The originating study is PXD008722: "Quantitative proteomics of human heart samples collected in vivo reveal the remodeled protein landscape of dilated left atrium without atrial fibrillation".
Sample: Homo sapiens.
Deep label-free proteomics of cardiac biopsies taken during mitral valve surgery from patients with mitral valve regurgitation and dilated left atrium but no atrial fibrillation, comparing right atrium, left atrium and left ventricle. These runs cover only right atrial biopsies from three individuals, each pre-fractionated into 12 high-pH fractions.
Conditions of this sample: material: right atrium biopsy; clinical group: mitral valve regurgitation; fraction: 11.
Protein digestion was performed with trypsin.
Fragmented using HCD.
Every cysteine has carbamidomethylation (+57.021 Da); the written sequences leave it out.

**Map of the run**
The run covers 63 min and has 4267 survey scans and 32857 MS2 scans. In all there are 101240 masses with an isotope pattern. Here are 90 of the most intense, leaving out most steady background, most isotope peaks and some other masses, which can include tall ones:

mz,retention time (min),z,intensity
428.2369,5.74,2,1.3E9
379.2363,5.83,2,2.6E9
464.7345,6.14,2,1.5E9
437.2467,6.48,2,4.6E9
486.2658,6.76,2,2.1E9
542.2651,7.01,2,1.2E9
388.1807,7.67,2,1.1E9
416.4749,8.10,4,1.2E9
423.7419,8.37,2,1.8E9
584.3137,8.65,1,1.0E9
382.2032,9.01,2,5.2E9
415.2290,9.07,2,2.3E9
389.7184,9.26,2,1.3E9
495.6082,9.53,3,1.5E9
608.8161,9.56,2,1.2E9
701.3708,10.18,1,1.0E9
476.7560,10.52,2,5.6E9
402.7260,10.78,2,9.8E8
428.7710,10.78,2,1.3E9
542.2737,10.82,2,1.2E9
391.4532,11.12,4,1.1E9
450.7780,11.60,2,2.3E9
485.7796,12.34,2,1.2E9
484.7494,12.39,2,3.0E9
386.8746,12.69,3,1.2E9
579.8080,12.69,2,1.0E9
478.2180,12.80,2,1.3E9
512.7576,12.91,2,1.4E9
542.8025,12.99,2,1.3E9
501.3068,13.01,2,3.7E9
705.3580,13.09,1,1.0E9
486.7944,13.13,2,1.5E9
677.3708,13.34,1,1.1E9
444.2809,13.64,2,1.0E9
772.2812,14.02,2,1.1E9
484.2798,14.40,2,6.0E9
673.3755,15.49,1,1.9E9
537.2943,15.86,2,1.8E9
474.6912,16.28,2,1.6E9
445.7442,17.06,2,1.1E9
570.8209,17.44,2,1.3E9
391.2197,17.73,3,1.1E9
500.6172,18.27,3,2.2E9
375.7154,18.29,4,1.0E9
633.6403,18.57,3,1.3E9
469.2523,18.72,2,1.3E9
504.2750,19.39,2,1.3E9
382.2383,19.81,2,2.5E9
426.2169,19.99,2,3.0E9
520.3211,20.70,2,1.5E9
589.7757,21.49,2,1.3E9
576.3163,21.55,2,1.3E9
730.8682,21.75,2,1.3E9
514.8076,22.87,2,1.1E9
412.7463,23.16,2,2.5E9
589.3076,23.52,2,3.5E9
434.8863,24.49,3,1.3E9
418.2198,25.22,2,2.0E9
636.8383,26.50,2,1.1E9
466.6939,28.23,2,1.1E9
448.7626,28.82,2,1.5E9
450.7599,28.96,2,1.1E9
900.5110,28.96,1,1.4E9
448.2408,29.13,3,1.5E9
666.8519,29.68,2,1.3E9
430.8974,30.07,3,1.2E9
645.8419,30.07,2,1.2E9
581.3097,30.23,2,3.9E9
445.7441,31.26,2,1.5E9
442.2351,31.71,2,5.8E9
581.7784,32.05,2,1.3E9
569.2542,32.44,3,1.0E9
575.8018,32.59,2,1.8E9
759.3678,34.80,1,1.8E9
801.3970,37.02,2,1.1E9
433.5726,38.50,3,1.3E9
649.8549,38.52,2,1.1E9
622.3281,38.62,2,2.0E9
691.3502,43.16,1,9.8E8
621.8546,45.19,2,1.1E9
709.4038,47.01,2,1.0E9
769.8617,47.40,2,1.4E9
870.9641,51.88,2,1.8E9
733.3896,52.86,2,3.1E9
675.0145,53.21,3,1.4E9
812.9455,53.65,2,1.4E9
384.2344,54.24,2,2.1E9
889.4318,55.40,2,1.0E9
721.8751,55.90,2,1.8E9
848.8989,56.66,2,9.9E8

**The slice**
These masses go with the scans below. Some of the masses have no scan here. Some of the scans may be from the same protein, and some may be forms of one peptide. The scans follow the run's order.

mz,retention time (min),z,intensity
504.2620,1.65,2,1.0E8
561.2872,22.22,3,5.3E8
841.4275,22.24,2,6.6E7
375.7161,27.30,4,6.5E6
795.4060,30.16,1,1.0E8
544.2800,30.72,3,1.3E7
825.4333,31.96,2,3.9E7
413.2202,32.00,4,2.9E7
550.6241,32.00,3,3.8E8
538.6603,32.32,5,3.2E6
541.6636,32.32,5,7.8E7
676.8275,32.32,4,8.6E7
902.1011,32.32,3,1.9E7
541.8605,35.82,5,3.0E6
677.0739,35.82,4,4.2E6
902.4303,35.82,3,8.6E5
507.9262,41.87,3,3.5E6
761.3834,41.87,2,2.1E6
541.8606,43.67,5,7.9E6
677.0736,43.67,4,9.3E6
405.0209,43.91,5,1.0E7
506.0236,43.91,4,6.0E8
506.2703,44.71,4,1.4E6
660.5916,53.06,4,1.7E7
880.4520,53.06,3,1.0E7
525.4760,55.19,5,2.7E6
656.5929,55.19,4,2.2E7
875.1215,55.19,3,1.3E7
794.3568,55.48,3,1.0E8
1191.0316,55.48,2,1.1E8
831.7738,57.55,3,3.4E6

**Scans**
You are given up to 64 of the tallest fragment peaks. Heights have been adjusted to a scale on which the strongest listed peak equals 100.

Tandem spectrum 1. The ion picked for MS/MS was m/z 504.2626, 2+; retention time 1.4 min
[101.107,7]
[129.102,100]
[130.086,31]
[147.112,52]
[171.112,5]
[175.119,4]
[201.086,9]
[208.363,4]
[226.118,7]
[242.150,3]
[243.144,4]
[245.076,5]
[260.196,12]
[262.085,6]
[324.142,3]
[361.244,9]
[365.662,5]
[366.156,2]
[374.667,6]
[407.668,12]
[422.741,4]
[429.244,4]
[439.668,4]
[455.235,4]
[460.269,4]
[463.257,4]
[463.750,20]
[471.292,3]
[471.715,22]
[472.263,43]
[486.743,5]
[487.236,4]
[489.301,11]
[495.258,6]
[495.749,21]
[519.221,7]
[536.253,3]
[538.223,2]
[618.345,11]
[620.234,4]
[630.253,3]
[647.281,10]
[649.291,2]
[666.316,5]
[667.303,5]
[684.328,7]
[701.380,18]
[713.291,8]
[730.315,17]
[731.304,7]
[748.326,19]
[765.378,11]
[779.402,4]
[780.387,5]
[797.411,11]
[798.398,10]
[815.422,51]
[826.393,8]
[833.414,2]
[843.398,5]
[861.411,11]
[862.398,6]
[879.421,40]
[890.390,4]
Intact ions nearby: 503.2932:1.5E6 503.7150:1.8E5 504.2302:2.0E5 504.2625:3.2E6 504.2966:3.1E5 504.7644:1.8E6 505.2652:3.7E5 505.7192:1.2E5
Putative IDs: {"KNM(ox)EQTIK": "99%"}
Source protein: Myosin-6 (MYH6, P13533) (or a close relative)
Ion assignments:
129.10	y_1-H2O
147.11	y_1
815.42	y_7-CH4SO
472.26	p-CH4SO++
879.42	y_7
130.09	y_1-NH3
495.75	p-NH3++
748.33	b_6
701.38	y_6-CH4SO
730.32	b_6-H2O
260.20	y_2
765.38	y_6
618.35	y_5
797.41	b_7-CH4SO
489.30	y_4
861.41	b_7
647.28	b_5
361.24	y_3
226.12	b_2-NH3
731.30	b_6-NH3
684.33	b_6-CH4SO
101.11	a_1
519.22	b_4
862.40	y_7-NH3
262.09	NM(ox) internal
495.26	p-H2O++
374.67	b_6++
843.40	b_7-H2O
365.66	b_6-H2O++
243.14	b_2
324.14	b_5++
630.25	b_5-NH3
471.29	y_4-H2O
366.16	b_6-NH3++
833.41	a_7

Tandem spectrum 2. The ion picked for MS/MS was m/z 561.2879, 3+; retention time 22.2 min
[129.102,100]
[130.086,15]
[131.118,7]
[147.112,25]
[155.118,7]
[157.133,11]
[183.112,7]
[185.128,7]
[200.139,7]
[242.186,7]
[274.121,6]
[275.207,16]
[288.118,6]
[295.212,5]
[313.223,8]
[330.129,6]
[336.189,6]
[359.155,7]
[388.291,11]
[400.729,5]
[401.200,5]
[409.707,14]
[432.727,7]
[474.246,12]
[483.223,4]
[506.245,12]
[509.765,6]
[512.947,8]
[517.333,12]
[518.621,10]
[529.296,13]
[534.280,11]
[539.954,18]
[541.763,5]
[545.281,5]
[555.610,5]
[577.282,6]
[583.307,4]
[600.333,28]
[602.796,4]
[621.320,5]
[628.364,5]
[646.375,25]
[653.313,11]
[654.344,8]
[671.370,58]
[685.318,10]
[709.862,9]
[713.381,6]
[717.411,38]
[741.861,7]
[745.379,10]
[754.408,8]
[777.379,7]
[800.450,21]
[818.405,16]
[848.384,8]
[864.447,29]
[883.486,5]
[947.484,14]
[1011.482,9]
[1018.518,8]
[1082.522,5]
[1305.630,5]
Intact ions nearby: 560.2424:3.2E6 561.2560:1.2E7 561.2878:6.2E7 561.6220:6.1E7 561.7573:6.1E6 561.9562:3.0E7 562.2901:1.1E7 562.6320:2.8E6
Putative IDs: {"KAITDAAM(ox)M(ox)AEELKK": "99%"}
Source protein: Myosin-6 (MYH6, P13533) (or a close relative)
Ion assignments:
129.10	y_1-H2O
671.37	b_7
717.41	y_6
864.45	y_7
600.33	b_6
147.11	y_1
646.38	y_5
800.45	y_7-CH4SO
539.95	p-CH4SO+++
275.21	y_2
818.41	b_8
130.09	y_1-NH3
947.48	y_8-CH4SO
409.71	b_8++
529.30	b_5
506.25	y_8++
517.33	y_4
474.25	y_8-CH4SO++
388.29	y_3
157.13	AI-CO internal
745.38	y_14-CH4SO++
685.32	y_12++
709.86	y_13-CH4SO++
1011.48	y_8
754.41	b_8-CH4SO
654.34	b_7-NH3
313.22	b_3
1018.52	y_9-CH4SO
200.14	b_2
185.13	AI internal
741.86	y_13++
183.11	b_2-NH3
242.19	LK internal
777.38	y_14++
359.16	TDAA internal
432.73	y_7++
577.28	y_10++
509.77	y_9-CH4SO++
330.13	AEE internal
288.12	TDA internal
336.19	b_7++
545.28	y_10-CH4SO++
401.20	AITD internal
400.73	y_7-CH4SO++
541.76	y_9++
1082.52	y_9
1305.63	y_12-CH4SO
628.36	y_5-H2O
555.61	p-NH3+++
295.21	b_3-H2O
483.22	b_9++
583.31	b_6-NH3

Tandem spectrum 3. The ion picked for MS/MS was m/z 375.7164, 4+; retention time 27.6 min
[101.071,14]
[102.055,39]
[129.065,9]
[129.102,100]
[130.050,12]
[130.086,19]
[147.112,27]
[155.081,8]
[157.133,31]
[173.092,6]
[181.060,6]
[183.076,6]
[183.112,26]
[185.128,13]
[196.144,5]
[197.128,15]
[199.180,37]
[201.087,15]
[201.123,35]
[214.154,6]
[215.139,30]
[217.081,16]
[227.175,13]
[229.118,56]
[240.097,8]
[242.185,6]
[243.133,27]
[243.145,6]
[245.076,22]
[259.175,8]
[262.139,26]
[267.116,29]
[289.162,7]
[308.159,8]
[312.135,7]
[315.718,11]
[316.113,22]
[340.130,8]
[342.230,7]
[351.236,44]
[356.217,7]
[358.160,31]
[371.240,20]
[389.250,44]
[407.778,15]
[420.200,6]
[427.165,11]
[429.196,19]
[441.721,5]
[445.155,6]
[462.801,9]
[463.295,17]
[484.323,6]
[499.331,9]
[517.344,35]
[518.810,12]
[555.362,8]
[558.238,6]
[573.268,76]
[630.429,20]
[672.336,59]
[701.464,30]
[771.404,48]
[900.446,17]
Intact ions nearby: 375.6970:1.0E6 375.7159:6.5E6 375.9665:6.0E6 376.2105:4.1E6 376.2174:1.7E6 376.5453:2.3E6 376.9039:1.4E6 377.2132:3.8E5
Putative IDs: {"LDEAEQLALKGGKK": "50%", "LDEAEQIALKGGKK": "50%"}
Source protein: Myosin-6 (MYH6, P13533) (or a close relative)
Ion assignments (best match):
129.10	y_1-H2O
229.12	b_2
389.25	y_4
351.24	y_7++
102.06	immonium E
517.34	y_5
201.12	a_2
358.16	b_3
701.46	y_7
147.11	y_1
316.11	DEA internal
630.43	y_6
371.24	y_4-H2O
130.09	y_1-NH3
429.20	b_4
463.30	y_9-NH3++
407.78	y_8++
101.07	immonium Q
315.72	y_6++
259.18	y_5++
558.24	b_5
445.16	DEAE internal
243.15	KGG internal

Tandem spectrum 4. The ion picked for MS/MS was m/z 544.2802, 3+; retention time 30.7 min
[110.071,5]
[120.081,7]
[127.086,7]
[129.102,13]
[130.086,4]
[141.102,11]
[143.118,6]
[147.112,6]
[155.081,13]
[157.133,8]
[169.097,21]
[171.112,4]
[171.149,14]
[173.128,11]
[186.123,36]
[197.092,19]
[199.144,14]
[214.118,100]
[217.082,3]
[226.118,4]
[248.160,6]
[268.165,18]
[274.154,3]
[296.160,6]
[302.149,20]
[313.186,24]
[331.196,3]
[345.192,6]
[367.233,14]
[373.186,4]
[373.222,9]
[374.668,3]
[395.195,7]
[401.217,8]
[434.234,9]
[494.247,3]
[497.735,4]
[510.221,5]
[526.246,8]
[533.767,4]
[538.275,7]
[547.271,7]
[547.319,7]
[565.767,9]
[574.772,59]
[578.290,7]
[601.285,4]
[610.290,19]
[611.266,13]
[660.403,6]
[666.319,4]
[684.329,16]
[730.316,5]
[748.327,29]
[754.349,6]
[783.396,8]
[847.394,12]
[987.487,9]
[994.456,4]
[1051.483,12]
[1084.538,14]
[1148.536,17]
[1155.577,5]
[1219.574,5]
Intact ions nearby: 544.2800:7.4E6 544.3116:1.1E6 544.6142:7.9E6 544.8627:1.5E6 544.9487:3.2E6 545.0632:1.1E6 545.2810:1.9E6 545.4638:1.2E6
Putative IDs: {"VNVVAPGFVHTDM(ox)TK": "99%"}
Source protein: 3-oxoacyl-[acyl-carrier-protein] reductase (CBR4, Q8N4T8)
Ion assignments:
214.12	b_2
574.77	y_10++
186.12	a_2
748.33	y_6
313.19	b_3
169.10	AP internal
302.15	PGF internal
197.09	b_2-NH3
610.29	y_11++
268.17	VAP internal
1148.54	y_10
684.33	y_6-CH4SO
171.15	VV-CO internal
199.14	VV internal
367.23	VVAP internal
1084.54	y_10-CH4SO
155.08	PG internal
129.10	y_1-H2O
611.27	y_5
847.39	y_7
1051.48	y_9
141.10	AP-CO internal
565.77	y_10-H2O++
987.49	y_9-CH4SO
526.25	y_9++
401.22	PGFV internal
783.40	y_7-CH4SO
127.09	PG-CO internal
120.08	immonium F
547.27	y_5-CH4SO
395.20	y_3
578.29	y_11-CH4SO++
538.28	p-H2O+++
147.11	y_1
296.16	b_3-NH3
248.16	y_2
143.12	VA-CO internal
110.07	immonium H
1155.58	y_11-CH4SO
510.22	y_4
1219.57	y_11
730.32	y_6-H2O
171.11	VA internal
497.74	y_8++
994.46	y_8
130.09	y_1-NH3
226.12	APG internal
601.29	y_11-H2O++
373.19	APGF internal
374.67	y_6++
494.25	y_9-CH4SO++
331.20	y_3-CH4SO
217.08	TD internal

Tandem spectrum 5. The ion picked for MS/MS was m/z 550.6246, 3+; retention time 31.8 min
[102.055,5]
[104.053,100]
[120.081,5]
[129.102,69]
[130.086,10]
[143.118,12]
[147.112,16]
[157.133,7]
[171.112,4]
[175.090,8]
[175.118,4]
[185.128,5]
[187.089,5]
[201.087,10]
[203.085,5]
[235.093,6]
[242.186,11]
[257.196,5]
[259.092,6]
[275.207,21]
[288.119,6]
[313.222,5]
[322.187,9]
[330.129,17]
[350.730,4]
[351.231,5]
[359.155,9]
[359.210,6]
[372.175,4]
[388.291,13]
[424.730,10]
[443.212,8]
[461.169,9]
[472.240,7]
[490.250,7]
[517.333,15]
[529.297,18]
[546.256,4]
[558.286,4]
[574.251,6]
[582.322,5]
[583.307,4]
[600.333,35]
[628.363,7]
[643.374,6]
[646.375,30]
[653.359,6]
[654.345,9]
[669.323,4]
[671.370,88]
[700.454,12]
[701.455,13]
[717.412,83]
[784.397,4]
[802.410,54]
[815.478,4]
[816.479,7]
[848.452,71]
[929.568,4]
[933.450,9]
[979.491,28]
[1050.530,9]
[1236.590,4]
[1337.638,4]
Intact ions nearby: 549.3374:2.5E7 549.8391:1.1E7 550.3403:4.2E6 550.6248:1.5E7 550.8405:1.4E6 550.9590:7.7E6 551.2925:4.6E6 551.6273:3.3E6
Against scan 2, the neutral mass is about 31.99 Da lighter. Shared peaks include scan 2's b_6, b_7, y_1, y_2, y_3, y_4, y_5 and y_6. Moved by the same mass, divided by the ion's charge: that scan's y_8 to 979.49, y_8++ to 490.25, y_9 to 1050.53, y_12++ to 669.32.
Putative IDs: {"KAITDAAMMAEELKK": "99%"}
Source protein: Myosin-6 (MYH6, P13533) (or a close relative)
Ion assignments:
104.05	immonium M
671.37	b_7
717.41	y_6
848.45	y_7
129.10	y_1-H2O
802.41	b_8
600.33	b_6
646.38	y_5
979.49	y_8
275.21	y_2
529.30	b_5
330.13	AEE internal
147.11	y_1
517.33	y_4
388.29	y_3
242.19	LK internal
201.09	AE internal
130.09	y_1-NH3
424.73	y_7++
654.35	b_7-NH3
461.17	MAEE internal
359.16	TDAA internal
1050.53	y_9
933.45	b_9
175.09	AM-CO internal
443.21	AEEL internal
157.13	AI-CO internal
490.25	y_8++
628.36	y_5-H2O
653.36	b_7-H2O
359.21	y_6++
259.09	EE internal
643.37	a_7
288.12	TDA internal
203.09	AM internal
102.06	immonium E
185.13	AI internal
313.22	b_3
582.32	b_6-H2O
257.20	y_2-H2O
583.31	b_6-NH3
372.18	EEL internal
1236.59	y_11
784.40	b_8-H2O
1337.64	y_12
669.32	y_12++

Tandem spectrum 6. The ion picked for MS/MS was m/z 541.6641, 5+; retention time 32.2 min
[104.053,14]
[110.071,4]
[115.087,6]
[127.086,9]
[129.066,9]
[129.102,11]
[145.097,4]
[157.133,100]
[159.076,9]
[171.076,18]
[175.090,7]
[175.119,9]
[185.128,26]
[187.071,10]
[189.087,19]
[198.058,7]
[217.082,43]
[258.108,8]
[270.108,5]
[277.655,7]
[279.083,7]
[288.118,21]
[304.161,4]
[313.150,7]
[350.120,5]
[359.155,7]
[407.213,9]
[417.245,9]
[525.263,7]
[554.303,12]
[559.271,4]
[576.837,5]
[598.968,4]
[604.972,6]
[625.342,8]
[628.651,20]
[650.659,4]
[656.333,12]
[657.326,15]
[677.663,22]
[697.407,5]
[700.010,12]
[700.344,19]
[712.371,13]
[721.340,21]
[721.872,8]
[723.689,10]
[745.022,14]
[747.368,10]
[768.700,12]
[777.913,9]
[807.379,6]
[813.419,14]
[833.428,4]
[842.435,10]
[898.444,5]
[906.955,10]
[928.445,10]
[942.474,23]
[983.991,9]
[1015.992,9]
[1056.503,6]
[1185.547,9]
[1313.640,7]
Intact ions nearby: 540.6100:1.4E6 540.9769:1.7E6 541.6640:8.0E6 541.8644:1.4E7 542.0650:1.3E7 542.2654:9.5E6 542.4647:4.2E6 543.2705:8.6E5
Putative IDs: {"AITDAAMM(ox)AEELKKEQDTSAHLER": "90%", "AITDAAM(ox)MAEELKKEQDTSAHLER": "5%"}
Source protein: Myosin-6 (MYH6, P13533) (or a close relative)
Ion assignments (best match):
157.13	a_2
217.08	TD internal
185.13	b_2
942.47	y_16++
677.66	y_17+++
288.12	TDA internal
721.34	y_18+++
628.65	y_16+++
189.09	TS internal
171.08	TS-H2O internal
657.33	y_11++
813.42	y_7
745.02	y_19+++
104.05	immonium M
712.37	y_6
554.30	y_4
768.70	y_20+++
928.45	y_8
906.96	y_15++
842.44	y_14++
187.07	DA internal
1185.55	y_10
159.08	SA internal
175.12	y_1
777.91	y_13++
983.99	y_17-CH4SO++
1015.99	y_17++
407.21	y_7++
417.25	y_3
258.11	EQ internal
625.34	y_5
277.66	y_4++
1313.64	y_11
279.08	MM(ox) internal
359.16	TDAA internal
525.26	b_6-H2O
1056.50	y_9
604.97	y_15+++
898.44	y_15-NH3++
270.11	TDA-H2O internal
350.12	AMM(ox) internal
304.16	y_2
833.43	y_14-H2O++
110.07	immonium H

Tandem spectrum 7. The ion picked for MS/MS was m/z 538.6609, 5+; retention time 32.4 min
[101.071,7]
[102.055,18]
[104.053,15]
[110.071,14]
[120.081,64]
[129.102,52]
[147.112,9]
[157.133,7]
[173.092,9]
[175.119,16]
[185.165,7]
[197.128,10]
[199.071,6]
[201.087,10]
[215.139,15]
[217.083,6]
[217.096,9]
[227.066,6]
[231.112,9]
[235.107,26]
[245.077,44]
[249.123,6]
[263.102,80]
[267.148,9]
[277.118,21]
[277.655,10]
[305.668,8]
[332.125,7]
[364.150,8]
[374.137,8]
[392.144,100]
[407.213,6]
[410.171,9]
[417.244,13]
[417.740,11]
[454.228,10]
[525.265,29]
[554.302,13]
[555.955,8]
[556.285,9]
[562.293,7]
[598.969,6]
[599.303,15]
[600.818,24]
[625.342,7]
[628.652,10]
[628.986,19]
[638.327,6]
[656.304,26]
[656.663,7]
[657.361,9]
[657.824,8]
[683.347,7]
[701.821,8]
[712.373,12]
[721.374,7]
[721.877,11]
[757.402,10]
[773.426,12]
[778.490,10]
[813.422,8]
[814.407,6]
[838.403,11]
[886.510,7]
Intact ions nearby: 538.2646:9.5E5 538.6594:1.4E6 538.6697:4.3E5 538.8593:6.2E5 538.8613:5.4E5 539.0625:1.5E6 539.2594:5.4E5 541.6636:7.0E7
Relative to scan 6, this peptide measures about 15.02 Da lighter. Shared peaks include that scan's y_1, y_3, y_4, y_4++, y_5, y_6, y_7 and y_7++.
Putative IDs: {"AITDAAMMAEELKKEQ(deam)DTSAHLER": "70%"}
Source protein: Myosin-6 (MYH6, P13533) (or a close relative), if the peptide is right
Ion assignments:
525.27	b_6-H2O
656.30	b_7-H2O
628.99	y_16+++
102.06	immonium E
175.12	y_1
104.05	immonium M
110.07	immonium H
554.30	y_4
417.24	y_3
712.37	y_6
721.88	y_12++
277.66	y_4++
454.23	b_5-H2O
813.42	y_7
657.82	y_11++
625.34	y_5
157.13	a_2
332.13	MAE internal
562.29	y_14+++
407.21	y_7++

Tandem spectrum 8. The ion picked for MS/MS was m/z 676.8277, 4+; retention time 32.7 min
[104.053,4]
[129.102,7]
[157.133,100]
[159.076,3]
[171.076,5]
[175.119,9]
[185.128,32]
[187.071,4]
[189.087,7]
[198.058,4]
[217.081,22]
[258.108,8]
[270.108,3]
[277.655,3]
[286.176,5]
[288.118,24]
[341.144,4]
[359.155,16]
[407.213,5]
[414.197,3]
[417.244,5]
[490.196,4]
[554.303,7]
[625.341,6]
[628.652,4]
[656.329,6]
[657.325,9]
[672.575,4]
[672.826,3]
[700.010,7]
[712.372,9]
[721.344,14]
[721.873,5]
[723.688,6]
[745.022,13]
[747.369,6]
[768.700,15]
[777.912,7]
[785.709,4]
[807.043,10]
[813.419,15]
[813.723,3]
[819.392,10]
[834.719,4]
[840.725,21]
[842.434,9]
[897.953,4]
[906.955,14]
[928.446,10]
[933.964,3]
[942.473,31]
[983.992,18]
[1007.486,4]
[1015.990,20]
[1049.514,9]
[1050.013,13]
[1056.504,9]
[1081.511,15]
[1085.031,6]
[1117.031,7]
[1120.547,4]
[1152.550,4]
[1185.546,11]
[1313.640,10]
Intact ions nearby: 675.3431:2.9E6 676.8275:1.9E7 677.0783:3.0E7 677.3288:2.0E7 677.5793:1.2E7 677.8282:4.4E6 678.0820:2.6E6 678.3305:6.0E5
The same neutral mass as scan 6, at another charge and at about the same time. The peaks in common include that scan's y_14++, y_15++, y_16++, y_16+++, y_17++, y_18+++, y_19+++ and y_20+++.
Putative IDs: {"AITDAAMM(ox)AEELKKEQDTSAHLER": "90%", "AITDAAM(ox)MAEELKKEQDTSAHLER": "5%"}
Source protein: Myosin-6 (MYH6, P13533) (or a close relative)
Ion assignments (best match):
157.13	a_2
185.13	b_2
942.47	y_16++
288.12	TDA internal
217.08	TD internal
840.73	y_22+++
1015.99	y_17++
983.99	y_17-CH4SO++
359.16	TDAA internal
768.70	y_20+++
1081.51	y_18++
813.42	y_7
906.96	y_15++
721.34	y_18+++
1050.01	y_18-CH4SO++ isotope
745.02	y_19+++
1185.55	y_10
928.45	y_8
807.04	y_21+++
1313.64	y_11
712.37	y_6
1056.50	y_9
1049.51	y_18-CH4SO++
842.43	y_14++
175.12	y_1
657.33	y_11++
258.11	EQ internal
554.30	y_4
777.91	y_13++
1117.03	y_19++
189.09	TS internal
1085.03	y_19-CH4SO++
625.34	y_5
171.08	TS-H2O internal
286.18	b_3
407.21	y_7++
417.24	y_3
187.07	DA internal
1152.55	y_20++
1007.49	y_17-NH3++
104.05	immonium M
672.58	p-NH3++++
628.65	y_16+++
897.95	y_15-H2O++
1120.55	y_20-CH4SO++
933.96	y_16-NH3++
270.11	TDA-H2O internal
277.66	y_4++
672.83	p-NH3++++ isotope
159.08	SA internal

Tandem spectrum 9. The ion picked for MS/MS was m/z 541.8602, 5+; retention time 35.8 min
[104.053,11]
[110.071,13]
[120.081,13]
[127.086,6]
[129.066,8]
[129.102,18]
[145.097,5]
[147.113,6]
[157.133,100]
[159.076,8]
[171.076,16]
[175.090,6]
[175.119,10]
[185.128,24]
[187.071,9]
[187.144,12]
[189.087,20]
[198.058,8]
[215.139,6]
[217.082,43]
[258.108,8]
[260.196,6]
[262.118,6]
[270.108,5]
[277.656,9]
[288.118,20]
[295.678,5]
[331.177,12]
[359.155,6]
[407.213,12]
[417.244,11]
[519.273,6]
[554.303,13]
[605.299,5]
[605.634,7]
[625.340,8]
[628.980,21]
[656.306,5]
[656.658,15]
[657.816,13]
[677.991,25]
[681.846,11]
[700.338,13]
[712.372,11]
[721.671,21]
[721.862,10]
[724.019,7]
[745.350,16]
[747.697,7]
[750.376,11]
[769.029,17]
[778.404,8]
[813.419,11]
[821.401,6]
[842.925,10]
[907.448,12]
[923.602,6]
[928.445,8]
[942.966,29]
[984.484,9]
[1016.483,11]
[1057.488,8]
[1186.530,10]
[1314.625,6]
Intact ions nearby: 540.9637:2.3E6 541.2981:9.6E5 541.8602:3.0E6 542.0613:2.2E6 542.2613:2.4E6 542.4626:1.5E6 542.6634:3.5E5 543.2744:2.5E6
Compared with scan 6, this peptide measures about 0.98 Da heavier. Recurring here: scan 6's y_3, y_4, y_4++, y_5, y_6, y_7, y_7++ and y_8. Moved by the same mass, divided by the ion's charge: scan 6's y_9 to 1057.49, y_10 to 1186.53, y_11 to 1314.63, y_11++ to 657.82, y_13++ to 778.40.
Putative IDs: {"AITDAAMM(ox)AEELKKEQ(deam)DTSAHLER": "95%"}
Source protein: Myosin-6 (MYH6, P13533) (or a close relative)
Ion assignments:
157.13	a_2
217.08	TD internal
942.97	y_16++
677.99	y_17+++
185.13	b_2
628.98	y_16+++
721.67	y_18+++
288.12	TDA internal
189.09	TS internal
769.03	y_20+++
171.08	TS-H2O internal
745.35	y_19+++
554.30	y_4
657.82	y_11++
110.07	immonium H
407.21	y_7++
187.14	IT-CO internal
907.45	y_15++
104.05	immonium M
813.42	y_7
1016.48	y_17++
712.37	y_6
417.24	y_3
175.12	y_1
842.93	y_14++
721.86	y_12++
1186.53	y_10
984.48	y_17-CH4SO++
187.07	DA internal
277.66	y_4++
778.40	y_13++
928.45	y_8
258.11	DAA internal
625.34	y_5
1057.49	y_9
159.08	SA internal
605.63	y_15+++ isotope
519.27	y_13+++
359.16	TDAA internal
1314.63	y_11
215.14	IT internal
656.31	b_7-H2O
270.11	TDA-H2O internal
605.30	y_15+++

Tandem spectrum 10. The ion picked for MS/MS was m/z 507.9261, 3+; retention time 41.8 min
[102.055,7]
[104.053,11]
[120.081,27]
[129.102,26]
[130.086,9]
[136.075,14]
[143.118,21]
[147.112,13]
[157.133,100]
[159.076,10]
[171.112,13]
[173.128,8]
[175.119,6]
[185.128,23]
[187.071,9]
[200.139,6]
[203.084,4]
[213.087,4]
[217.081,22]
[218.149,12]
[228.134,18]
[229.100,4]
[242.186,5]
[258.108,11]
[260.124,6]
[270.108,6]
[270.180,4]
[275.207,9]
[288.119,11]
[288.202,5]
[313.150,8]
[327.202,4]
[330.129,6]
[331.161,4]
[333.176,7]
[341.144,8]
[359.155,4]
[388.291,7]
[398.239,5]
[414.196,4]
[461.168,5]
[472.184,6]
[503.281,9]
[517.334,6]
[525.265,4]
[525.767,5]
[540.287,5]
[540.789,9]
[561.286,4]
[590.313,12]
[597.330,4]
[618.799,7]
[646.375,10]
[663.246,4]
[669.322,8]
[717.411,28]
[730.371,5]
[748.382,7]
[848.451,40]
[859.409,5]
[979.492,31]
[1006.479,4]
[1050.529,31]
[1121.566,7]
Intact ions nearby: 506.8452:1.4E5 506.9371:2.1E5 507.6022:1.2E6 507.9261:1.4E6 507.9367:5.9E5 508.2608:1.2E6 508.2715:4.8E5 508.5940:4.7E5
Relative to scan 5, the neutral mass is about 128.10 Da lighter. Recurring here: that scan's y_3, y_4, y_5, y_6, y_7, y_8, y_9 and y_12++. Shifted by that mass: scan 5's b_3 to 185.13 (b_2 here).
Putative IDs: {"AITDAAMMAEELKK": "99%"}
Source protein: Myosin-6 (MYH6, P13533) (or a close relative)
Ion assignments:
157.13	a_2
848.45	y_7
1050.53	y_9
979.49	y_8
717.41	y_6
129.10	y_1-H2O
185.13	b_2
217.08	TD internal
147.11	y_1
258.11	DAA internal
104.05	immonium M
288.12	TDA internal
646.38	y_5
159.08	DA-CO internal
275.21	y_2
130.09	y_1-NH3
187.07	DA internal
669.32	y_12++
102.06	immonium E
1121.57	y_10
388.29	y_3
618.80	y_11++
330.13	AEE internal
517.33	y_4
270.11	TDA-H2O internal
242.19	LK internal
525.77	y_9++
461.17	MAEE internal
359.16	TDAA internal
561.29	y_10++
525.27	b_6-H2O
203.08	AM internal
Apparently also in the isolation window: AVVQVFEGTSGIDAK (3+), giving b_2 171.11, y_2 218.15, b_3 270.18, y_3 333.18, b_4 398.24, y_5 503.28, y_6 590.31, y_8 748.38

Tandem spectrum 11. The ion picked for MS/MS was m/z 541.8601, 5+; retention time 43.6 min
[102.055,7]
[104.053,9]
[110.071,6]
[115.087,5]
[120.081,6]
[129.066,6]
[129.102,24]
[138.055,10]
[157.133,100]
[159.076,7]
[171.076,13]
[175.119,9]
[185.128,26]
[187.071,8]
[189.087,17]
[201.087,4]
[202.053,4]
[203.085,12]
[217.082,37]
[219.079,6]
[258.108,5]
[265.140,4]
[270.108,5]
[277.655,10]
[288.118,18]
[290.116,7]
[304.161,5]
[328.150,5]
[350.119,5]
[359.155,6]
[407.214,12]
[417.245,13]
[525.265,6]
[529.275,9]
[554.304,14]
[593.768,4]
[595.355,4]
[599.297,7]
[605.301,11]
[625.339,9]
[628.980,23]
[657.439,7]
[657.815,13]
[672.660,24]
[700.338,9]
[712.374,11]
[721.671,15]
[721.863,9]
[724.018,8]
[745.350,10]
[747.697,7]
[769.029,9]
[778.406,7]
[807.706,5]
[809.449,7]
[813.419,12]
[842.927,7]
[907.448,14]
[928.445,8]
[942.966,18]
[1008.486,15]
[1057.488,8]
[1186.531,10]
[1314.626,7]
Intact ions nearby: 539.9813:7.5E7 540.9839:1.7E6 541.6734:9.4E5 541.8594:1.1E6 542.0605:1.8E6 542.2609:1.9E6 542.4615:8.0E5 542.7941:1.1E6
The same precursor as scan 9, but 8 min later. A modification may sit on another residue here, which would move the fragments between the two sites. Recurring here: that scan's y_14++, y_15++, y_15+++, y_16++, y_16+++, y_18+++, y_19+++ and y_20+++.
Putative IDs: {"AITDAAM(ox)MAEELKKEQ(deam)DTSAHLER": "90%", "AITDAAMM(ox)AEELKKEQ(deam)DTSAHLER": "5%"}
Source protein: Myosin-6 (MYH6, P13533) (or a close relative)
Ion assignments (best match):
157.13	a_2
217.08	TD internal
185.13	b_2
672.66	y_17+++
628.98	y_16+++
942.97	y_16++
288.12	TDA internal
189.09	TS internal
1008.49	y_17++
721.67	y_18+++
554.30	y_4
907.45	y_15++
657.82	y_11++
171.08	TS-H2O internal
417.25	y_3
407.21	y_7++
203.09	MA internal
813.42	y_7
712.37	y_6
605.30	y_15+++
277.66	y_4++
1186.53	y_10
745.35	y_19+++
104.05	immonium M
175.12	y_1
721.86	y_12++
625.34	y_5
769.03	y_20+++
187.07	DA internal
1057.49	y_9
928.45	y_8
778.41	y_13++
290.12	AAM(ox) internal
102.06	immonium E
842.93	y_14++
159.08	SA internal
1314.63	y_11
219.08	AM(ox) internal
110.07	immonium H
359.16	TDAA internal
525.27	b_6-H2O
350.12	AM(ox)M internal
258.11	DAA internal
304.16	y_2
270.11	TDA-H2O internal
593.77	y_10++
201.09	AE internal

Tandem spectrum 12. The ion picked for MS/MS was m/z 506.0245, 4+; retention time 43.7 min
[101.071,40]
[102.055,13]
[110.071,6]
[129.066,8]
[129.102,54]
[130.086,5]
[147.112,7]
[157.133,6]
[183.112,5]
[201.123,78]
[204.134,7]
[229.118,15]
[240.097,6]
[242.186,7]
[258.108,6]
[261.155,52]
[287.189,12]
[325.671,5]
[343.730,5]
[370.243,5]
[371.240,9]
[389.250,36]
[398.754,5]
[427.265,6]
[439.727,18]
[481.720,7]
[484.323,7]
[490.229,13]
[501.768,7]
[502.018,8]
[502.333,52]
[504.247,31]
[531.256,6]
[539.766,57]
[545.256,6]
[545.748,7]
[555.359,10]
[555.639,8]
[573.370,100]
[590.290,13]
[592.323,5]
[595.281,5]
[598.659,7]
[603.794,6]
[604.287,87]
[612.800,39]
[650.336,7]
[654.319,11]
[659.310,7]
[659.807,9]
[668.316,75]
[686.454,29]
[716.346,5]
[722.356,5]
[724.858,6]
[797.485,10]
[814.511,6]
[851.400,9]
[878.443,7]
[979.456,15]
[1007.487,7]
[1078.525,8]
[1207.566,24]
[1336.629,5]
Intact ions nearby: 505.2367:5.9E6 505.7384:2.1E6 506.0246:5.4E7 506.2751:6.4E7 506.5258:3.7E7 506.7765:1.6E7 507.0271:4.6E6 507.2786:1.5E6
Putative IDs: {"DLQHRLDEAEQLALKGGK": "50%", "DLQHRLDEAEQIALKGGK": "50%"}
Source protein: Myosin-6 (MYH6, P13533) (or a close relative)
Ion assignments (best match):
573.37	y_6
604.29	b_10++
201.12	a_2
668.32	b_11++
539.77	b_9++
129.10	y_1-H2O
502.33	y_5
261.16	y_3
101.07	immonium Q
389.25	y_4
504.25	b_8++
686.45	y_7
1207.57	b_10
439.73	b_7++
229.12	b_2
102.06	immonium E
287.19	y_6++
797.49	y_8-NH3
371.24	y_4-H2O
659.81	b_11-NH3++
502.02	p-NH3++++ isotope
1078.53	b_9
555.64	y_15+++
659.31	b_11-H2O++
1007.49	b_8
878.44	b_7
147.11	y_1
204.13	y_2
242.19	LK internal
650.34	b_5
501.77	p-NH3++++
814.51	y_8
110.07	immonium H
724.86	b_12++
240.10	EQ-H2O internal
258.11	EQ internal
531.26	b_9-NH3++
325.67	b_5++
343.73	y_7++
595.28	b_10-H2O++
370.24	ALKG internal
130.09	y_1-NH3
716.35	b_12-NH3++

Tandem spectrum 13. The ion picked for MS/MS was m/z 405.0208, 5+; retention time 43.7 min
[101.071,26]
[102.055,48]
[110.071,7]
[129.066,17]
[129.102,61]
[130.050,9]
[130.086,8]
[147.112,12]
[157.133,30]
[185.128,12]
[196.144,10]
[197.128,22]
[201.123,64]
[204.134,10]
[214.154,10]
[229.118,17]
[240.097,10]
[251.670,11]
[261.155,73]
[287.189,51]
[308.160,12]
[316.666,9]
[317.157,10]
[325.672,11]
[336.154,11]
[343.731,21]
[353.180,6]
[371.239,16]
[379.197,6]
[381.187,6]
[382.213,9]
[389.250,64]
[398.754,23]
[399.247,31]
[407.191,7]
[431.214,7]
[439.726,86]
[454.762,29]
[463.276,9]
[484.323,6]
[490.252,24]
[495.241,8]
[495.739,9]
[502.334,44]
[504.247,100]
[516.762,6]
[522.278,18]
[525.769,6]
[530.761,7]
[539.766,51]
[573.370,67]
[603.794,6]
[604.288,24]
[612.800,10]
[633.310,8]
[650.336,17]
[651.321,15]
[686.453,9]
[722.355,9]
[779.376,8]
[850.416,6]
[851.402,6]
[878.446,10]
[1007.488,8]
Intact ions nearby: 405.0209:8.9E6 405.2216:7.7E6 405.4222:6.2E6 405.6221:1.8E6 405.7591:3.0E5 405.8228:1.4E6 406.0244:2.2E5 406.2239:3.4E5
Putative IDs: {"DLQHRLDEAEQLALKGGK": "50%", "DLQHRLDEAEQIALKGGK": "50%"}
Source protein: Myosin-6 (MYH6, P13533) (or a close relative)
Ion assignments (best match):
504.25	b_8++
439.73	b_7++
261.16	y_3
573.37	y_6
201.12	a_2
389.25	y_4
129.10	y_1-H2O
539.77	b_9++
287.19	y_6++
102.06	immonium E
502.33	y_5
399.25	y_8-NH3++
157.13	LA-CO internal
101.07	immonium Q
604.29	b_10++
343.73	y_7++
522.28	HRLD internal
229.12	b_2
650.34	b_5
371.24	y_4-H2O
147.11	y_1
185.13	LA internal
251.67	y_5++
325.67	b_5++
204.13	y_2
317.16	b_5-NH3++
878.45	b_7
495.74	b_8-NH3++
686.45	y_7
382.21	b_6++
316.67	b_5-H2O++
463.28	y_9-H2O++
1007.49	b_8
495.24	b_8-H2O++
130.09	y_1-NH3
633.31	b_5-NH3
431.21	b_7-NH3++
530.76	b_9-H2O++
110.07	immonium H

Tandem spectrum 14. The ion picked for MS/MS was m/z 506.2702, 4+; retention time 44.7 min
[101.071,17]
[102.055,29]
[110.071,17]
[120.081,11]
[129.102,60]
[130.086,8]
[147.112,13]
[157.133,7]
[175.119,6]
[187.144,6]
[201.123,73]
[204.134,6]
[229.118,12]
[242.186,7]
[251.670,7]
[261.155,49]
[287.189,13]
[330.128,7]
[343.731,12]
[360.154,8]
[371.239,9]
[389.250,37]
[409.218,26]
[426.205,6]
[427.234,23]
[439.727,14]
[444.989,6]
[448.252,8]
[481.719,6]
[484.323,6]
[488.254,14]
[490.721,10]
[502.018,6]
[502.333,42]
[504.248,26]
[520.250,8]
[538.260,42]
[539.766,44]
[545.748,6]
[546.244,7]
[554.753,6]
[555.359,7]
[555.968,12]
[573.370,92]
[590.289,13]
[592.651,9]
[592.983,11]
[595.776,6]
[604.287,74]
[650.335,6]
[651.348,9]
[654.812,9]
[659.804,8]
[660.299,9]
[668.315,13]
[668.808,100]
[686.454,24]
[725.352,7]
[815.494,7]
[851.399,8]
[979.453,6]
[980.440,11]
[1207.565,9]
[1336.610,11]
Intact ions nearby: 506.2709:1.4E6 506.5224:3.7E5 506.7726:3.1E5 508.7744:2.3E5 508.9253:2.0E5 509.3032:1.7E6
Putative IDs: {"DLQHRLDEAEQ(deam)LALKGGK": "50%", "DLQHRLDEAEQ(deam)IALKGGK": "50%"}
Source protein: Myosin-6 (MYH6, P13533) (or a close relative)
Ion assignments (best match):
668.81	b_11++
573.37	y_6
604.29	b_10++
201.12	a_2
129.10	y_1-H2O
261.16	y_3
539.77	b_9++
502.33	y_5
389.25	y_4
102.06	immonium E
504.25	b_8++
686.45	y_7
110.07	immonium H
101.07	immonium Q
439.73	b_7++
147.11	y_1
287.19	y_6++
229.12	b_2
555.97	y_15+++
343.73	y_7++
1336.61	b_11
1207.57	b_10
660.30	b_11-NH3++
371.24	y_4-H2O
659.80	b_11-H2O++
130.09	y_1-NH3
815.49	y_8
725.35	b_12++
251.67	y_5++
330.13	EAE internal
242.19	LK internal
502.02	p-NH3++++
650.34	b_5
204.13	y_2
595.78	b_10-NH3++

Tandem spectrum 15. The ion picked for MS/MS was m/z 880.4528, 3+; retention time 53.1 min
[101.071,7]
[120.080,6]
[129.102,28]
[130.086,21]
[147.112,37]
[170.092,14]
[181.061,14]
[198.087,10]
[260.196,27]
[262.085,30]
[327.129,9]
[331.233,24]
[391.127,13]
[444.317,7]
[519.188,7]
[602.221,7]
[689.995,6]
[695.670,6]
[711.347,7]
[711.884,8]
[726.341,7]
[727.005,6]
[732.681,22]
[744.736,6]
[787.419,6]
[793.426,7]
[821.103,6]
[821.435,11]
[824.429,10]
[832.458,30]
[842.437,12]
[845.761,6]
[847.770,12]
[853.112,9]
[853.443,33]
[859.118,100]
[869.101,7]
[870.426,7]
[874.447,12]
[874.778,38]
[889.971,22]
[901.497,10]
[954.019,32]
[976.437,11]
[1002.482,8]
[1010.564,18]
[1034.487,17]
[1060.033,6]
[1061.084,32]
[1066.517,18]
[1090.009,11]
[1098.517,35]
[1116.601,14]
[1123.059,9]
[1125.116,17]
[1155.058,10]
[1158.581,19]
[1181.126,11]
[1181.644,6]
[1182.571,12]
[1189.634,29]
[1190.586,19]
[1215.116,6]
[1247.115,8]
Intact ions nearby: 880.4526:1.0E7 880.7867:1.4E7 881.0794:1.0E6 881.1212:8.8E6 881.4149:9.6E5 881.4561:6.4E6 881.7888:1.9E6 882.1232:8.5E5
Putative IDs: {"NM(ox)EQTIKDLQHRLDEAEQIALK": "99%"}
Source protein: Myosin-6 (MYH6, P13533) (or a close relative)
Ion assignments:
859.12	p-CH4SO+++
874.78	p-NH3+++
147.11	y_1
1098.52	b_18++
1061.08	y_18++
954.02	y_16++
262.09	b_2
832.46	y_14++
1189.63	y_20++
129.10	y_1-H2O
260.20	y_2
331.23	y_3
889.97	y_15++
130.09	y_1-NH3
1190.59	b_20++
1010.56	y_17++
1034.49	b_17++
1125.12	y_19++
1116.60	y_19-NH3++
391.13	b_3
842.44	y_21+++
874.45	p-H2O+++
1090.01	b_18-NH3++
1181.13	y_20-NH3++
976.44	b_8
198.09	b_2-CH4SO
1155.06	b_19++
901.50	y_8
327.13	b_3-CH4SO
711.88	y_12++
1247.12	b_21++
101.07	immonium Q
602.22	b_5-H2O
519.19	b_4
793.43	y_20+++
444.32	y_4

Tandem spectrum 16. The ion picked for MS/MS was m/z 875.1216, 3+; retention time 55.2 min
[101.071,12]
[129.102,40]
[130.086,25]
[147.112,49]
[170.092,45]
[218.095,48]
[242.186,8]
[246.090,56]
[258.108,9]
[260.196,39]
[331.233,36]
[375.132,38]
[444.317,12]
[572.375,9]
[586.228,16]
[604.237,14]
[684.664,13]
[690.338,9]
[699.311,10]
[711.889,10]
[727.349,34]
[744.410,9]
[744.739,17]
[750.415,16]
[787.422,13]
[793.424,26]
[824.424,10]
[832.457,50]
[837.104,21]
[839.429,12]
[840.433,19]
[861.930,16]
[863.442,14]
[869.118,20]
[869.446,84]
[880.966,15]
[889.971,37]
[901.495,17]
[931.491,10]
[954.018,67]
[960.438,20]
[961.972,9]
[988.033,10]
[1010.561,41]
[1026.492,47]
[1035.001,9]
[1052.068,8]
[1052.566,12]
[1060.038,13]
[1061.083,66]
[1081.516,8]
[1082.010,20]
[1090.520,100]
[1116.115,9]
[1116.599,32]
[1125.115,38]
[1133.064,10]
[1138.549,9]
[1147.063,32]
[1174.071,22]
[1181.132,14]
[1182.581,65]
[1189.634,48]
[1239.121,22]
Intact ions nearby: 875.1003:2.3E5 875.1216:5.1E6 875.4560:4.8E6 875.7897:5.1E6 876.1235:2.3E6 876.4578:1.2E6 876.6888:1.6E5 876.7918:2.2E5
Compared with scan 15, the neutral mass is about 15.99 Da lighter. Recurring here: scan 15's y_14++, y_15++, y_16++, y_17++, y_18++, y_19++, y_20++ and y_20+++. Moved by the same mass, divided by the ion's charge: that scan's b_2 to 246.09, b_3 to 375.13, b_8 to 960.44, b_17++ to 1026.49, b_18++ to 1090.52.
Putative IDs: {"NMEQTIKDLQHRLDEAEQIALK": "99%"}
Source protein: Myosin-6 (MYH6, P13533) (or a close relative)
Ion assignments:
1090.52	b_18++
869.45	p-NH3+++
954.02	y_16++
1061.08	y_18++
1182.58	b_20++
246.09	b_2
832.46	y_14++
147.11	y_1
218.10	a_2
1189.63	y_20++
1026.49	b_17++
1010.56	y_17++
129.10	y_1-H2O
260.20	y_2
375.13	b_3
1125.12	y_19++
889.97	y_15++
331.23	y_3
1147.06	b_19++
1116.60	y_19-NH3++
793.42	y_20+++
130.09	y_1-NH3
1174.07	b_20-NH3++
1239.12	b_21++
837.10	y_21+++
1082.01	b_18-NH3++
869.12	p-H2O+++
960.44	b_8
901.50	y_8
861.93	b_14++
586.23	b_5-H2O
750.42	y_19+++
880.97	y_15-H2O++
1181.13	y_20-NH3++
604.24	b_5
1052.57	y_18-NH3++
444.32	y_4
101.07	immonium Q
699.31	b_6-H2O
711.89	y_12++
572.38	y_5
1116.12	y_19-H2O++
1138.55	b_19-NH3++
961.97	b_16++
258.11	EQ internal
1081.52	b_18-H2O++
242.19	y_2-H2O

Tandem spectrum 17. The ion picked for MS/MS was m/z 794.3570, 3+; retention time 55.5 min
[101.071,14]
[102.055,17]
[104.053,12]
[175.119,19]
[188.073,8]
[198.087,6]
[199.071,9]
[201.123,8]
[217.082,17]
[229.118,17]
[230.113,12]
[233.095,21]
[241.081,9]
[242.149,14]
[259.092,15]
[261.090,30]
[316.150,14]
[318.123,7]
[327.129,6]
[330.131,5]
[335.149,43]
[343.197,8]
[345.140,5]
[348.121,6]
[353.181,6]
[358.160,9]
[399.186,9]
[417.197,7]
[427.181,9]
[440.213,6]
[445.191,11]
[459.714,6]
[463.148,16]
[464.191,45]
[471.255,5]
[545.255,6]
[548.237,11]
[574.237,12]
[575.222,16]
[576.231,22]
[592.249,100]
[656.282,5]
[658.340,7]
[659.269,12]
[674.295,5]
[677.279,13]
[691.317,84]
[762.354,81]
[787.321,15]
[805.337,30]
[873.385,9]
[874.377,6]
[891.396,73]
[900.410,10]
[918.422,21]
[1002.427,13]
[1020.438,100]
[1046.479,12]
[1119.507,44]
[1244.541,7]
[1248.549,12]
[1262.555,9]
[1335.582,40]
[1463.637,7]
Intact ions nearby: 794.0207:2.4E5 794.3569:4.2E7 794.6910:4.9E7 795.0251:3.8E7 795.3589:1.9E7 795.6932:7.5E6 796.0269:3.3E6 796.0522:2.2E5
Putative IDs: {"MESDLTQLQSEVEEAVQECR": "99%"}
Source protein: Myosin-6 (MYH6, P13533)
Ion assignments:
1020.44	y_8
592.25	y_4
691.32	y_5
762.35	y_6
891.40	y_7
464.19	y_3
1119.51	y_9
335.15	y_2
1335.58	y_11
261.09	b_2
805.34	b_7
576.23	b_5
918.42	b_8
233.10	a_2
175.12	y_1
102.06	immonium E
229.12	DL internal
217.08	ES internal
463.15	b_4
575.22	y_4-NH3
787.32	b_7-H2O
259.09	EE internal
242.15	QL internal
316.15	SDL internal
101.07	immonium Q
1002.43	y_8-H2O
677.28	b_6
1248.55	y_10
659.27	b_6-H2O
574.24	y_4-H2O
230.11	TQ internal
1046.48	b_9
104.05	immonium M
548.24	a_5
445.19	ESDL internal
900.41	b_8-H2O
1262.56	b_11
241.08	EE-H2O internal
358.16	EVE internal
873.39	y_7-H2O
199.07	ES-H2O internal
201.12	DL-CO internal
343.20	LTQ internal
1244.54	b_11-H2O
417.20	SDLT internal
318.12	y_2-NH3
1463.64	y_12
348.12	b_3
874.38	y_7-NH3
327.13	QSE-H2O internal
674.30	y_5-NH3
345.14	QSE internal
330.13	EEA internal
471.26	TQLQ internal

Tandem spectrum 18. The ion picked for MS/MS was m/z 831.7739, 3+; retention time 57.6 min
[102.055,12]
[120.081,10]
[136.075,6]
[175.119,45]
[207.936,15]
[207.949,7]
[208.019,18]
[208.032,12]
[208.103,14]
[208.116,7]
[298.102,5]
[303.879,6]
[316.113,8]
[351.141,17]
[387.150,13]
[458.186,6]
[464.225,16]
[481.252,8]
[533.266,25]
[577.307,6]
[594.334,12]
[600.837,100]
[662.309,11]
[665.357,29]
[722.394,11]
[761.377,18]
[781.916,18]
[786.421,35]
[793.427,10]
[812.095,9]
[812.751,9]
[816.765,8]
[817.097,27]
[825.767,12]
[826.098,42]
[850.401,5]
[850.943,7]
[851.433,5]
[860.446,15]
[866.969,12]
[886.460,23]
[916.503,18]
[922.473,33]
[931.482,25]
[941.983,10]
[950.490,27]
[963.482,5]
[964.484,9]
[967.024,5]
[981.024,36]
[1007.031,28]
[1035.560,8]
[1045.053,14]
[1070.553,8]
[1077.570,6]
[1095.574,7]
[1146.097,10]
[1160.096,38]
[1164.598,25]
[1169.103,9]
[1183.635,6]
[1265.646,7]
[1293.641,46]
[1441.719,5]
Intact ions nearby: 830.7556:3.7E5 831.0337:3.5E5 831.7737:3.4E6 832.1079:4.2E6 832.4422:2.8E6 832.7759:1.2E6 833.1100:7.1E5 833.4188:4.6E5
Putative IDs: {"RNN(-nh3)LLQAELEELRAVVEQTER": "35%", "RN(-nh3)NLLQAELEELRAVVEQTER": "35%"}
Source protein: Myosin-6 (MYH6, P13533) (or a close relative), if the peptide is right
Ion assignments (best match):
600.84	y_10++
1293.64	b_11
175.12	y_1
826.10	p-NH3+++
1160.10	b_20++
981.02	b_17++
786.42	y_13++
922.47	b_8
665.36	y_11++
1007.03	y_17++
950.49	y_16++
533.27	y_4
1164.60	b_10
931.48	y_8
886.46	y_15++
916.50	b_16++
761.38	y_6
781.92	b_13++
351.14	b_3-NH3
464.23	b_4-NH3
860.45	y_7
1045.05	b_18++
825.77	p-H2O+++
866.97	b_15++
594.33	b_5
102.06	immonium E
662.31	y_5
722.39	b_6
793.43	b_7
941.98	y_16-NH3++
1169.10	y_20++
1035.56	b_9
1070.55	y_9-NH3
481.25	b_4
850.94	y_14++
1095.57	b_19++
1265.65	a_11
577.31	b_5-NH3
1183.64	y_10-NH3
1441.72	y_12-NH3

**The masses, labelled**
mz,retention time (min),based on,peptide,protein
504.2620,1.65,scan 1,KNM(ox)EQTIK,MYH6 (or a close relative)
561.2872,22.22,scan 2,KAITDAAM(ox)M(ox)AEELKK,MYH6 (or a close relative)
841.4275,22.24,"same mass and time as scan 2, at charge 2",KAITDAAM(ox)M(ox)AEELKK,MYH6 (or a close relative)
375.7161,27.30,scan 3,LDEAEQLALKGGKK (I or L uncertain),MYH6 (or a close relative)
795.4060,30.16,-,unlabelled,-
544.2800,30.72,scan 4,VNVVAPGFVHTDM(ox)TK,CBR4
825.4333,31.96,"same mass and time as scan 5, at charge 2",KAITDAAMMAEELKK,MYH6 (or a close relative)
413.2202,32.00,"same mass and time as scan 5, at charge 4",KAITDAAMMAEELKK,MYH6 (or a close relative)
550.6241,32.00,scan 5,KAITDAAMMAEELKK,MYH6 (or a close relative)
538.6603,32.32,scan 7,AITDAAMMAEELKKEQ(deam)DTSAHLER (uncertain),"MYH6 (or a close relative), if the peptide is right"
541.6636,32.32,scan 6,AITDAAMM(ox)AEELKKEQDTSAHLER (site uncertain),MYH6 (or a close relative)
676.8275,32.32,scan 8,AITDAAMM(ox)AEELKKEQDTSAHLER (site uncertain),MYH6 (or a close relative)
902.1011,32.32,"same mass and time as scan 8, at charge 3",AITDAAMM(ox)AEELKKEQDTSAHLER (site uncertain),MYH6 (or a close relative)
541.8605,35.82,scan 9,AITDAAMM(ox)AEELKKEQ(deam)DTSAHLER,MYH6 (or a close relative)
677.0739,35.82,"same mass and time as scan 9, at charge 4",AITDAAMM(ox)AEELKKEQ(deam)DTSAHLER,MYH6 (or a close relative)
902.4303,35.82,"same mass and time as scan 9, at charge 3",AITDAAMM(ox)AEELKKEQ(deam)DTSAHLER,MYH6 (or a close relative)
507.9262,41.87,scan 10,AITDAAMMAEELKK,MYH6 (or a close relative)
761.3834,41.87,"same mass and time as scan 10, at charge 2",AITDAAMMAEELKK,MYH6 (or a close relative)
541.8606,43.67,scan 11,AITDAAM(ox)MAEELKKEQ(deam)DTSAHLER (site uncertain),MYH6 (or a close relative)
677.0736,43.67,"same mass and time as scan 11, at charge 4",AITDAAM(ox)MAEELKKEQ(deam)DTSAHLER (site uncertain),MYH6 (or a close relative)
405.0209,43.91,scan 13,DLQHRLDEAEQLALKGGK (I or L uncertain),MYH6 (or a close relative)
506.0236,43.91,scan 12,DLQHRLDEAEQLALKGGK (I or L uncertain),MYH6 (or a close relative)
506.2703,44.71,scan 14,DLQHRLDEAEQ(deam)LALKGGK (I or L uncertain),MYH6 (or a close relative)
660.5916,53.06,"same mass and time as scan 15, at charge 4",NM(ox)EQTIKDLQHRLDEAEQIALK,MYH6 (or a close relative)
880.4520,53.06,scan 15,NM(ox)EQTIKDLQHRLDEAEQIALK,MYH6 (or a close relative)
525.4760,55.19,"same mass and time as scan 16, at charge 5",NMEQTIKDLQHRLDEAEQIALK,MYH6 (or a close relative)
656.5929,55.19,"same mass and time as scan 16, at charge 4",NMEQTIKDLQHRLDEAEQIALK,MYH6 (or a close relative)
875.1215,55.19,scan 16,NMEQTIKDLQHRLDEAEQIALK,MYH6 (or a close relative)
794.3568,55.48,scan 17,MESDLTQLQSEVEEAVQECR,MYH6
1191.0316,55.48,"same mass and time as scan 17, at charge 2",MESDLTQLQSEVEEAVQECR,MYH6
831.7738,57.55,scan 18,RNN(-nh3)LLQAELEELRAVVEQTER (only a guess),"MYH6 (or a close relative), if the peptide is right"

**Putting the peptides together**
- Scans 1, 2, 3, 5, 6, 8, 9, 10, 11, 12, 13, 14, 15, 16 and 17: 8 peptides of Myosin-6 (MYH6, P13533). These scans cover residues 1732-1751, 1759-1783 and 1786-1812 of its 1939 residues. 7 of the peptides could also come from a close relative. Scans 7 and 18 may belong here too.